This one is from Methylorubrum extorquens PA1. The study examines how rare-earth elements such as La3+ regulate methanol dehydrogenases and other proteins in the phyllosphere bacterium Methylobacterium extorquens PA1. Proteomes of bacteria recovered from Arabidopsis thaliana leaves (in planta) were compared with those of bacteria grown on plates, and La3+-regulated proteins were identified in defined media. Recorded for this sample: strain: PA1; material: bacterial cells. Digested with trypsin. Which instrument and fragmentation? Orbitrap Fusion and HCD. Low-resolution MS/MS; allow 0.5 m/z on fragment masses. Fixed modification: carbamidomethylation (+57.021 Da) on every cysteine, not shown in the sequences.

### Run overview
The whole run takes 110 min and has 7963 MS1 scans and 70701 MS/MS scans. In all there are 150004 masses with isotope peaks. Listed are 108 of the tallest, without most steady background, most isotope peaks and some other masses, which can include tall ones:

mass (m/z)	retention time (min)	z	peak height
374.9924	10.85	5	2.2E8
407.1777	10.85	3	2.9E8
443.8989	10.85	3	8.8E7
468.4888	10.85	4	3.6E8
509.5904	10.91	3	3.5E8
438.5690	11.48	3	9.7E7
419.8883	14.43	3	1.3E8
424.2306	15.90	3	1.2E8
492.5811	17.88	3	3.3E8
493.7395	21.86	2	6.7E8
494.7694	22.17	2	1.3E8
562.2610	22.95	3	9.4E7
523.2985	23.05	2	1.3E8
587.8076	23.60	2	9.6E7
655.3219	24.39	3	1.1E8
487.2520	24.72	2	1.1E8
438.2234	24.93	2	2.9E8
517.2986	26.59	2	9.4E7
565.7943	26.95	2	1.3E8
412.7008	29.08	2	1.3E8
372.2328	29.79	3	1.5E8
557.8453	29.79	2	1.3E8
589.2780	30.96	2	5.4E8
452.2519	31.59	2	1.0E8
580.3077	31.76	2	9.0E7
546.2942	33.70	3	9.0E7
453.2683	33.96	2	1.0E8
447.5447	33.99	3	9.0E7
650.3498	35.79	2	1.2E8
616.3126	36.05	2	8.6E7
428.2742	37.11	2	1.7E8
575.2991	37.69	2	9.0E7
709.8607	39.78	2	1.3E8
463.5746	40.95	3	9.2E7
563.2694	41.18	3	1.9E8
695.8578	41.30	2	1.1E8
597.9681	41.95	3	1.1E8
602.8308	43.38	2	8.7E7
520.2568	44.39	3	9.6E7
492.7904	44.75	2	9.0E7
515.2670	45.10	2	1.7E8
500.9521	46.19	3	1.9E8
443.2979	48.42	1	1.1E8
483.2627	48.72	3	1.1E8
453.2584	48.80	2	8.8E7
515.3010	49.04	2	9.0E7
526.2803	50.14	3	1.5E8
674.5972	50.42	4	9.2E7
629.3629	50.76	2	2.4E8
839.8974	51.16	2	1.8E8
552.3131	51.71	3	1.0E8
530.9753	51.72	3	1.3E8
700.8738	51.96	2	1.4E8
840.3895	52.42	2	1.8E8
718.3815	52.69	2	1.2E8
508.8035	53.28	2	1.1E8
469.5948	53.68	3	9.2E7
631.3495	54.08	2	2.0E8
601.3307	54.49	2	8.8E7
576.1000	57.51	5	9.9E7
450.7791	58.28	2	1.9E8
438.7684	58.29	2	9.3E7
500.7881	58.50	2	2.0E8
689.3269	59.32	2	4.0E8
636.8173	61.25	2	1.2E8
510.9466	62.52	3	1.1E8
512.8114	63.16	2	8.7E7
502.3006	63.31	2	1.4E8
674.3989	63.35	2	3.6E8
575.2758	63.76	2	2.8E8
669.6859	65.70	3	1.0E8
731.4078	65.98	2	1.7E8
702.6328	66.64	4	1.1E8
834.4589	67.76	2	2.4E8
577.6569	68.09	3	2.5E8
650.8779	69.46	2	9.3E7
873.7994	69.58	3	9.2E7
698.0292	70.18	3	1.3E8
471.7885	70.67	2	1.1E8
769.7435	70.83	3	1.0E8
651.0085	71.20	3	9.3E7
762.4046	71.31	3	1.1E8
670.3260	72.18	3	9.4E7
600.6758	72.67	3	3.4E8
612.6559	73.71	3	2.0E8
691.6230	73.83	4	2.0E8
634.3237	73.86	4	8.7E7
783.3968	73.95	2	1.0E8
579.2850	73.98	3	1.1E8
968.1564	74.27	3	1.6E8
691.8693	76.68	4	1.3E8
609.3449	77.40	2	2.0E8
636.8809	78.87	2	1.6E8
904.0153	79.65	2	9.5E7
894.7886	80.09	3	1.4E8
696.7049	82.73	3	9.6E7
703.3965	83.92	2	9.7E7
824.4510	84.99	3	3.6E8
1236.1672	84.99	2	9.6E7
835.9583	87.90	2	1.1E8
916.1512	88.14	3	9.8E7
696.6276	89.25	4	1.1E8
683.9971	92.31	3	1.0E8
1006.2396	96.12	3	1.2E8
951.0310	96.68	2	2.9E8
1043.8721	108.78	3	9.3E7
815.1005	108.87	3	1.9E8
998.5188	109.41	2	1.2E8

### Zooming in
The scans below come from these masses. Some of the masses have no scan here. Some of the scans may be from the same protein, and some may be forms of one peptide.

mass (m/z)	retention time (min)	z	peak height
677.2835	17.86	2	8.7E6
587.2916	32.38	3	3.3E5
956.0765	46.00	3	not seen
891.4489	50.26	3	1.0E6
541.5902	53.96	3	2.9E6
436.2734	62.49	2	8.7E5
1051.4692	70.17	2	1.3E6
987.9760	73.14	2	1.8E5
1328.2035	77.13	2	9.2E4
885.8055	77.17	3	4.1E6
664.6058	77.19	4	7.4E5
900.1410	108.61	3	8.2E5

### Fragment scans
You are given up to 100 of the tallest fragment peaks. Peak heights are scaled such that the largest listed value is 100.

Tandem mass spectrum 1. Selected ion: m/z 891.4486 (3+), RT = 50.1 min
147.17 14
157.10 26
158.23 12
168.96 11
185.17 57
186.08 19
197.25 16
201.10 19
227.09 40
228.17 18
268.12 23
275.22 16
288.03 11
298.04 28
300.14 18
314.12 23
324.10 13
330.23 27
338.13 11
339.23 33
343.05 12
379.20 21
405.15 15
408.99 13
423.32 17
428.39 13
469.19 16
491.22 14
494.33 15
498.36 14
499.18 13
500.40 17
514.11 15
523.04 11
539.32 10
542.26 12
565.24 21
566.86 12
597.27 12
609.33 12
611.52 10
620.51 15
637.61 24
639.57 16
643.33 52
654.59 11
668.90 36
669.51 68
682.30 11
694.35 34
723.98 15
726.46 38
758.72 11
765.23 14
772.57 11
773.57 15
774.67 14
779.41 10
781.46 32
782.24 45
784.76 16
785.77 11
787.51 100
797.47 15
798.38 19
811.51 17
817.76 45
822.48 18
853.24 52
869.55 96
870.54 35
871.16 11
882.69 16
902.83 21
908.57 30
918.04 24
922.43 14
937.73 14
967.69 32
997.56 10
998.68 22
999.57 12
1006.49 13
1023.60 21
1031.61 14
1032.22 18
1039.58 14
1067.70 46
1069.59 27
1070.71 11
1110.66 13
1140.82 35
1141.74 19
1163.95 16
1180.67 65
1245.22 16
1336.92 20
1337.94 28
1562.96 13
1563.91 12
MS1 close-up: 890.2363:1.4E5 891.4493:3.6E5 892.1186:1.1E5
Peptide: IAEPEAEVEAAPEPVAAEPEPAAEKK [confident, 99%]
Protein: MucR family transcriptional regulator (BK022_13620, A0A1S1P548, Methylorubrum extorquens)
What each peak is:
- 147.17: y1 +K
- 275.22: y2 +K
- 643.33: y6
- 772.57: y7 +E
- 869.55: y8 +P
- 998.68: y9 +E
- 1069.59: y10 +A
- 1140.82: y11 +A
- 620.51: y12++ +V
- 1562.96: y15 +PEP
- 782.24: y15++
- 817.76: y16++ +A
- 853.24: y17++ +A
- 1031.61: y20++ +EVE
- 787.51: y23+++ +PEA
- 185.17: b2 +IA
- 314.12: b3 +E
- 1039.58: b10
- 1110.66: b11 +A
- 1006.49: b20-H2O++
- 157.10: a2
- 668.90: y13++ or b13++
- 870.54: y8 isotope
- 999.57: y9 isotope
- 1070.71: y10 isotope
- 1141.74: y11 isotope
- 1563.91: y15 isotope

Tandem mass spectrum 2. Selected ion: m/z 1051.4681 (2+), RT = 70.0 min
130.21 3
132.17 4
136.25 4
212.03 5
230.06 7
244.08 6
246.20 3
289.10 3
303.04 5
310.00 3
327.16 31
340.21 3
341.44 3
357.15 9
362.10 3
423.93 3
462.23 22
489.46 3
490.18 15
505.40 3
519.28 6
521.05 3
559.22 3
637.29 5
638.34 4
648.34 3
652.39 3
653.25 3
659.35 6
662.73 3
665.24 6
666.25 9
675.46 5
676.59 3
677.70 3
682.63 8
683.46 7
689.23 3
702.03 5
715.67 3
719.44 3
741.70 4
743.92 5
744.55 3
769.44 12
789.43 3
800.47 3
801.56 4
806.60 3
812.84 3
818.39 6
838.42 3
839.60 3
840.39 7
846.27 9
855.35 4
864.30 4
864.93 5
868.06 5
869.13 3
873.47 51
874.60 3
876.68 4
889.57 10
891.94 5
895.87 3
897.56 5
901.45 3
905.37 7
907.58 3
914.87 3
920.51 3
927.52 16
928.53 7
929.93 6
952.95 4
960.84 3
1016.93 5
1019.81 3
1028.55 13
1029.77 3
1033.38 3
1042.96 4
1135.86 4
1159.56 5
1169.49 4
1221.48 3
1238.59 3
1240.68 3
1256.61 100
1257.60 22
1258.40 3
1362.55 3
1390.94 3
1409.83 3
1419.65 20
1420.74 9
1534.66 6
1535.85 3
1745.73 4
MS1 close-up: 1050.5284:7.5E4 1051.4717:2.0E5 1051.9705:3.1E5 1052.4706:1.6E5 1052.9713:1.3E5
Peptide: WGLPNDYPMTSASYSEQR [confident, 99%]
Protein: MucR family transcriptional regulator (BK022_13620, A0A1S1P548, Methylorubrum extorquens)
What each peak is:
- 519.28: y4
- 682.63: y5 +Y
- 769.44: y6 +S
- 840.39: y7 +A
- 927.52: y8 +S
- 1028.55: y9 +T
- 1159.56: y10 +M
- 1256.61: y11 +P
- 1419.65: y12 +Y
- 1534.66: y13 +D
- 1745.73: y15 +PN
- 873.47: y15++
- 244.08: b2 +WG
- 357.15: b3 +L
- 846.27: b7
- 1238.59: y11-H2O
- 666.25: b6-NH3
- 818.39: a7
- 136.25: imm(Y)
- 928.53: y8 isotope
- 1257.60: y11 isotope
- 1535.85: y13 isotope

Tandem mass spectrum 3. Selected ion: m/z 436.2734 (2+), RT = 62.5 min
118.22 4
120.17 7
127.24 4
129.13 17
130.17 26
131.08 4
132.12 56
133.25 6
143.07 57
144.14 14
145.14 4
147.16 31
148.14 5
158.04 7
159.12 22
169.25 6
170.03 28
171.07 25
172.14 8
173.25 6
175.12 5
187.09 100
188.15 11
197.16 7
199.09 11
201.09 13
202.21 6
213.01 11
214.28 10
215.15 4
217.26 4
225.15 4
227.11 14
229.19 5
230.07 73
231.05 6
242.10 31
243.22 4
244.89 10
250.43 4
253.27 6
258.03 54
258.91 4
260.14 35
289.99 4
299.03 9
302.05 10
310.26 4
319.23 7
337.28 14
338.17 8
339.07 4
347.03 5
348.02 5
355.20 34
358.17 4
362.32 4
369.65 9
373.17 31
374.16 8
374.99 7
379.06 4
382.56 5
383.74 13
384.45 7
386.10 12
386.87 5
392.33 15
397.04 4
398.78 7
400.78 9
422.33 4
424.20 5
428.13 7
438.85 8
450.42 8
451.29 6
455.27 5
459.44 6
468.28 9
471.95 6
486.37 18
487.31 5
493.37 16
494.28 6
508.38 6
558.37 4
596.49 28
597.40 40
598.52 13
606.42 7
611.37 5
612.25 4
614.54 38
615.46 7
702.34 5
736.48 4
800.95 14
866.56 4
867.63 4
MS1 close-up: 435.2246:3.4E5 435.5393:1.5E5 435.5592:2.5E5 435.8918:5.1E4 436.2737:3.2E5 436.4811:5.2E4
Peptide: AWQILLK [confident, 99%]
Protein: DNA polymerase III subunit gamma/tau (dnaX, A0AAX3WK65, Methylorubrum extorquens)
What each peak is:
- 147.16: y1 +K
- 260.14: y2 +L
- 373.17: y3 +L
- 486.37: y4 +I
- 614.54: y5 +Q
- 400.78: y6++ +W
- 258.03: b2 +AW
- 386.10: b3 +Q
- 129.13: y1-H2O
- 130.17: y1-NH3
- 242.10: y2-H2O
- 355.20: y3-H2O
- 230.07: a2
- 358.17: a3
- 159.12: imm(W)
- 374.16: y3 isotope
- 487.31: y4 isotope
- 615.46: y5 isotope

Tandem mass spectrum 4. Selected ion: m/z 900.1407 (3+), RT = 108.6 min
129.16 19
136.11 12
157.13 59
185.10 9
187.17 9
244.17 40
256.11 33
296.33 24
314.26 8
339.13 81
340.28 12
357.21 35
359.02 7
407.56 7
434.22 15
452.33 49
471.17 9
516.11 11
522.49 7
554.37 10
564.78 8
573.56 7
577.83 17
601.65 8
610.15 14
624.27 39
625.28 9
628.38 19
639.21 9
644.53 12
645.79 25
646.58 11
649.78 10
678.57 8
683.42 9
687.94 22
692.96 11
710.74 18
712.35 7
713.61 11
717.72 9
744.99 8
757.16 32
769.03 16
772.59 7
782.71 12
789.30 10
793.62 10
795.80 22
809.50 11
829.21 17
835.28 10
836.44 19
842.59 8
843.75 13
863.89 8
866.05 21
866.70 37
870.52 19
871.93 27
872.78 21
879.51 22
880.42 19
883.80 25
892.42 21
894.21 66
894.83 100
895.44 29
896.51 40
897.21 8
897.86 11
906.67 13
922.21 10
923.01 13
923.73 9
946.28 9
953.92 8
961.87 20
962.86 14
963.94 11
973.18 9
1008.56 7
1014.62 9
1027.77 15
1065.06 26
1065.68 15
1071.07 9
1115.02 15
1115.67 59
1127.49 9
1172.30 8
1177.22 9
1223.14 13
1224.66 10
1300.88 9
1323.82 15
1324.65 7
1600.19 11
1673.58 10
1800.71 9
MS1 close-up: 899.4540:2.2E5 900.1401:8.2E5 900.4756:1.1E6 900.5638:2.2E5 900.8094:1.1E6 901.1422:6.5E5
Peptide: [Carbamyl]-LVTLTADVVSAYVSNNHVQSAELPK [probable, 90%]
Protein: MucR family transcriptional regulator (BK022_13620, A0A1S1P548, Methylorubrum extorquens)
What each peak is:
- 244.17: y2 +PK
- 772.59: y7
- 1008.56: y9 +HV
- 712.35: y13++
- 793.62: y14++ +Y
- 829.21: y15++ +A
- 922.21: y17++ +VS
- 1115.02: y21++
- 157.13: b1 +[Carbamyl]-L
- 256.11: b2 +V
- 452.33: b4-H2O
- 624.27: b6-H2O
- 1014.62: a10
- 339.13: b3-H2O or y3-H2O
- 357.21: y3 or b3
- 894.21: precursor-H2O+++
- 136.11: imm(Y)
- 625.28: b6-H2O isotope

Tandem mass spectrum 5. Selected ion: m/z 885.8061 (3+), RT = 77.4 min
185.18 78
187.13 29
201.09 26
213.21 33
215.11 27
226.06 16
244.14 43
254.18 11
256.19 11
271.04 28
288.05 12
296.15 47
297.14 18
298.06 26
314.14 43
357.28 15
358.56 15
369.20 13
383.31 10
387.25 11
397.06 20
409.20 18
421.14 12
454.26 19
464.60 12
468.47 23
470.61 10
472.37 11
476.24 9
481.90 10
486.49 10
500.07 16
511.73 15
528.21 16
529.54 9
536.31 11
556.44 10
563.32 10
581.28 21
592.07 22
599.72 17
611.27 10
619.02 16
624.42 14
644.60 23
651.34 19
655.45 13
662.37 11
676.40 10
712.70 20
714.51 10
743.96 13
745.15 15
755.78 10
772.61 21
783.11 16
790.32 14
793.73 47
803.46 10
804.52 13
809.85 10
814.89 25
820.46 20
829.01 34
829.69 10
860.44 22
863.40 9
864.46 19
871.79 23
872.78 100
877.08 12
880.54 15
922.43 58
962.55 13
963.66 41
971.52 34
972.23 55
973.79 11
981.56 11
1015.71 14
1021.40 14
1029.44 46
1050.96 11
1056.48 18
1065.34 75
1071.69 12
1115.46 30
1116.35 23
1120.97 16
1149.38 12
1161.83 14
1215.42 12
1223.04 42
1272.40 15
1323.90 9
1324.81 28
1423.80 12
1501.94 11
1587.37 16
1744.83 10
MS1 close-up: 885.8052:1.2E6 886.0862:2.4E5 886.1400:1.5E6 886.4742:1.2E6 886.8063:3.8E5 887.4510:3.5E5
Relative to scan 4, this peptide measures about 43.00 Da lighter. Shared peaks include scan 4's y2, y7, y14++, y15++, y17++ and y21++. Shifted by that mass: scan 4's b2 to 213.21.
Peptide: LVTLTADVVSAYVSNNHVQSAELPK [confident, 99%]
Protein: MucR family transcriptional regulator (BK022_13620, A0A1S1P548, Methylorubrum extorquens)
What each peak is:
- 244.14: y2 +PK
- 357.28: y3 +L
- 486.49: y4 +E
- 772.61: y7 +QSA
- 619.02: y11++
- 662.37: y12++ +S
- 793.73: y14++ +YV
- 529.54: y14+++
- 829.01: y15++ +A
- 872.78: y16++ +S
- 922.43: y17++ +V
- 971.52: y18++ +V
- 1029.44: y19++ +D
- 1115.46: y21++ +TA
- 743.96: y21+++
- 213.21: b2 +LV
- 314.14: b3 +T
- 528.21: b5 +LT
- 714.51: b7 +AD
- 296.15: b3-H2O
- 409.20: b4-H2O
- 981.56: b10-H2O
- 185.18: a2

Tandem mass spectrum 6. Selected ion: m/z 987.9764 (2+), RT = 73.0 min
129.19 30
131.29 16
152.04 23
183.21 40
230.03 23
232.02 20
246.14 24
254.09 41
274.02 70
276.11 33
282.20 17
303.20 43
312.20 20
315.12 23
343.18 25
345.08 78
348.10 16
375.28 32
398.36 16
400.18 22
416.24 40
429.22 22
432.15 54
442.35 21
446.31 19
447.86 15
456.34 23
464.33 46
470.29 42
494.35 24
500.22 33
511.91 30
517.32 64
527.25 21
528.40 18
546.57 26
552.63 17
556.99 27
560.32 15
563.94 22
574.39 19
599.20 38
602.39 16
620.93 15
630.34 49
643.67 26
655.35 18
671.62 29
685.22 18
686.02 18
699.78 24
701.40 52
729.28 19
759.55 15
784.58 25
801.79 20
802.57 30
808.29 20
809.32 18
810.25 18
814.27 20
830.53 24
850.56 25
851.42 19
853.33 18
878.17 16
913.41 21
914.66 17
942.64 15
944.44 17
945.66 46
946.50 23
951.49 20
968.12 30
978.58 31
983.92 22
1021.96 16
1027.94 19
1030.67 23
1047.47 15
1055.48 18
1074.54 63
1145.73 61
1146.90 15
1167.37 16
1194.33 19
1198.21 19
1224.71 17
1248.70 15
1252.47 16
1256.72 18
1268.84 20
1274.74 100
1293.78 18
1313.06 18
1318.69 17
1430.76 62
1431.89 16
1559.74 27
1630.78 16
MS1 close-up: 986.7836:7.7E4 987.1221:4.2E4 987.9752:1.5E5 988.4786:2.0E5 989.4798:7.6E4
Peptide: ICAAEGVEAEDEALAAVTR [confident, 99%]
Protein: DNA polymerase III subunit gamma/tau (dnaX, A0AAX3WK65, Methylorubrum extorquens)
What each peak is:
- 276.11: y2 +TR
- 375.28: y3 +V
- 446.31: y4 +A
- 517.32: y5 +A
- 630.34: y6 +L
- 945.66: y9 +DEA
- 1074.54: y10 +E
- 1145.73: y11 +A
- 1274.74: y12 +E
- 1430.76: y14 +GV
- 1559.74: y15 +E
- 1630.78: y16 +A
- 274.02: b2 +IC
- 345.08: b3 +A
- 416.24: b4 +A
- 602.39: b6 +EG
- 1030.67: b10
- 429.22: y4-NH3
- 398.36: b4-H2O
- 527.25: b5-H2O
- 246.14: a2
- 574.39: a6
- 802.57: a8
- 701.40: b7 or y7
- 830.53: y8 or b8
- 1256.72: y12-H2O or b12-H2O
- 978.58: precursor-H2O++
- 946.50: y9 isotope
- 1146.90: y11 isotope
- 1431.89: y14 isotope

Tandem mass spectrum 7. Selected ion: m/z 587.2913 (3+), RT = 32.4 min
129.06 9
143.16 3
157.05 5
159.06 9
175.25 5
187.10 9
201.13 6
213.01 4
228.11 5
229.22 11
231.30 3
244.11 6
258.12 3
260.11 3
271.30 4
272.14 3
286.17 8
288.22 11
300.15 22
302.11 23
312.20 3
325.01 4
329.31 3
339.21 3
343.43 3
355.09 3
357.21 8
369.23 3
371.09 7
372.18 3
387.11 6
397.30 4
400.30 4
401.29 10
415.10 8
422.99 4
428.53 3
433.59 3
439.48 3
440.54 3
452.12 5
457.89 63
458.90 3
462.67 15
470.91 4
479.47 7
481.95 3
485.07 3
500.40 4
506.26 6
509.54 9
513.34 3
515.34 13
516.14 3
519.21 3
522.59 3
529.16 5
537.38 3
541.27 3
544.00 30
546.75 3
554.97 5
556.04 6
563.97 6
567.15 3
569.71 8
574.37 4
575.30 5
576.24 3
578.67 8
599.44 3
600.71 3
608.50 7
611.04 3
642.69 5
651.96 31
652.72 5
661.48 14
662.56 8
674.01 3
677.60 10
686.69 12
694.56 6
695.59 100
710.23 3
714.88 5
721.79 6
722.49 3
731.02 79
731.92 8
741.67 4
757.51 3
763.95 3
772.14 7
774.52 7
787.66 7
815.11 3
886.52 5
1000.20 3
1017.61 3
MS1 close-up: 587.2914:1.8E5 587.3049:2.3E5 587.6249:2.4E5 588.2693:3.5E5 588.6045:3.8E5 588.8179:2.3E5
Peptide: ADIASSEGN[Deamidated]GTARPSLGR [probable, 85%] / another sequence or form [unlikely, 15%]
Protein: DNA polymerase III subunit gamma/tau (dnaX, A0AAX3WK65, Methylorubrum extorquens)
What each peak is:
- 457.89: y9++
- 515.34: y10++ +N[Deamidated]
- 544.00: y11++ +G
- 651.96: y13++ +SE
- 695.59: y14++ +S
- 187.10: b2 +AD
- 300.15: b3 +I
- 371.09: b4 +A
- 159.06: a2
- 686.69: y14-NH3++ or y14-H2O++
- 731.02: y15++ or b8

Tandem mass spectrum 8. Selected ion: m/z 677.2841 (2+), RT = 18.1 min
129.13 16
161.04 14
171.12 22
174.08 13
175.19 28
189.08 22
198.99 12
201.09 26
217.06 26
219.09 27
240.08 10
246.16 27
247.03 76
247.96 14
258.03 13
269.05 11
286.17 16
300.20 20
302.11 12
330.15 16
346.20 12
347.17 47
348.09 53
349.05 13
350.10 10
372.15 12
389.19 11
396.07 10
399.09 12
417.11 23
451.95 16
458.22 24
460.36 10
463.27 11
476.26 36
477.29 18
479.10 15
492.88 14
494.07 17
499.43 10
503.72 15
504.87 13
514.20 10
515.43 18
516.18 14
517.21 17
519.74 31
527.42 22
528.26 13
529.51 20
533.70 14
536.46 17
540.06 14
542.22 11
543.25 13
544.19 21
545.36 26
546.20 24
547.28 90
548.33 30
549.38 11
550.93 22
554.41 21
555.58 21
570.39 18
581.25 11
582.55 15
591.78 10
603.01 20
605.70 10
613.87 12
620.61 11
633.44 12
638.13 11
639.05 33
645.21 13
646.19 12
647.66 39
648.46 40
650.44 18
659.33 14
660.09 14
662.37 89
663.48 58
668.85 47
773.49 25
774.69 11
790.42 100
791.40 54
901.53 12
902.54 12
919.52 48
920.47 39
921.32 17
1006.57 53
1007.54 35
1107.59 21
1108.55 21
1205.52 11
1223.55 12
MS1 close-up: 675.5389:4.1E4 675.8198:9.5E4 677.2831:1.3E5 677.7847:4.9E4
Peptide: MDTSEQDAETAR [confident, 99%]
Protein: MucR family transcriptional regulator (BK022_13620, A0A1S1P548, Methylorubrum extorquens)
What each peak is:
- 175.19: y1 +R
- 246.16: y2 +A
- 347.17: y3 +T
- 476.26: y4 +E
- 547.28: y5 +A
- 662.37: y6 +D
- 790.42: y7 +Q
- 919.52: y8 +E
- 460.36: y8++
- 1006.57: y9 +S
- 503.72: y9++
- 1107.59: y10 +T
- 554.41: y10++
- 247.03: b2 +MD
- 348.09: b3 +T
- 458.22: y4-H2O
- 1205.52: y11-NH3
- 330.15: b3-H2O
- 417.11: b4-H2O
- 219.09: a2
- 548.33: y5 isotope
- 791.40: y7 isotope
- 1007.54: y9 isotope

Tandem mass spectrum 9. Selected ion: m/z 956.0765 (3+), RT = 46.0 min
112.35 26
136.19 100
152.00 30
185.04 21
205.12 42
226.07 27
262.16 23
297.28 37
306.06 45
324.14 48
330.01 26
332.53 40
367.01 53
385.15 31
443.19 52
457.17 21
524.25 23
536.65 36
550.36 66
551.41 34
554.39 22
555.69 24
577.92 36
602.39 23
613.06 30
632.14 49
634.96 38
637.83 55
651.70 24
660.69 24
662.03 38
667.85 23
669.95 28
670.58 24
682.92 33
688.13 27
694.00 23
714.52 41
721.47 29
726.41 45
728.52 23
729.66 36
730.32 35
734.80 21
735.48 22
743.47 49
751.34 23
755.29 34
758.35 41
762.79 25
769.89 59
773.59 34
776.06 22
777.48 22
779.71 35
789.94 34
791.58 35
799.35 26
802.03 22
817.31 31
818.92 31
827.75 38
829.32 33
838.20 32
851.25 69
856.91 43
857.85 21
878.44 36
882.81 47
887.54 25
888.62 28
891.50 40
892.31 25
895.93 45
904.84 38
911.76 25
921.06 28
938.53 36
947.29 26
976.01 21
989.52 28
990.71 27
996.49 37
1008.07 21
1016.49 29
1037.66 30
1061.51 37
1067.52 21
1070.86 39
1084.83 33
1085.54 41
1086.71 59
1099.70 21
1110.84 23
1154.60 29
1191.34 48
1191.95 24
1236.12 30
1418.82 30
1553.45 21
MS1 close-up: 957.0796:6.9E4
Peptide: DKAPETDSADAAANGAGPAAPPPEETDDDA [possible, 60%] / another sequence or form [possible, 40%]
Protein: a variant or close relative of DNA polymerase III subunit gamma/tau (dnaX, A0AAX3WK65, Methylorubrum extorquens), if the peptide is right
What each peak is:
- 205.12: y2 +DA
- 1085.54: y10
- 743.47: b16++
- 1067.52: y10-H2O
- 226.07: b2-H2O
- 524.25: b5-NH3
- 1154.60: b12-H2O
- 887.54: a9
- 891.50: y8 or b20++

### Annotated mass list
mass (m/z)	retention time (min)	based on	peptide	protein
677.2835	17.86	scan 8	MDTSEQDAETAR	MucR family transcriptional regulator (A0A1S1P548)
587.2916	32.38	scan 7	ADIASSEGN[Deamidated]GTARPSLGR	dnaX
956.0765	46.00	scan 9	DKAPETDSADAAANGAGPAAPPPEETDDDA (uncertain)	a variant or close relative of dnaX, if the peptide is right
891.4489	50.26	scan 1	IAEPEAEVEAAPEPVAAEPEPAAEKK	MucR family transcriptional regulator (A0A1S1P548)
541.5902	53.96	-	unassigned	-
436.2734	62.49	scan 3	AWQILLK	dnaX
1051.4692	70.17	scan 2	WGLPNDYPMTSASYSEQR	MucR family transcriptional regulator (A0A1S1P548)
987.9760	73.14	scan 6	ICAAEGVEAEDEALAAVTR	dnaX
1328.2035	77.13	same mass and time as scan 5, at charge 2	LVTLTADVVSAYVSNNHVQSAELPK	MucR family transcriptional regulator (A0A1S1P548)
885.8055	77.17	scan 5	LVTLTADVVSAYVSNNHVQSAELPK	MucR family transcriptional regulator (A0A1S1P548)
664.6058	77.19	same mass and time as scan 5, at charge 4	LVTLTADVVSAYVSNNHVQSAELPK	MucR family transcriptional regulator (A0A1S1P548)
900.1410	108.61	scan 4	[Carbamyl]-LVTLTADVVSAYVSNNHVQSAELPK	MucR family transcriptional regulator (A0A1S1P548)

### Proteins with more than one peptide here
- Scans 1, 2, 4, 5 and 8: 4 peptides of MucR family transcriptional regulator (BK022_13620, A0A1S1P548, Methylorubrum extorquens). These scans cover residues 1-37, 108-125 and 141-166 of its 176 residues.
- Scans 3, 6 and 7: 3 peptides of DNA polymerase III subunit gamma/tau (dnaX, A0AAX3WK65, Methylorubrum extorquens). These scans cover residues 222-240, 362-368 and 408-425 of its 626 residues. Scan 9 may belong here too.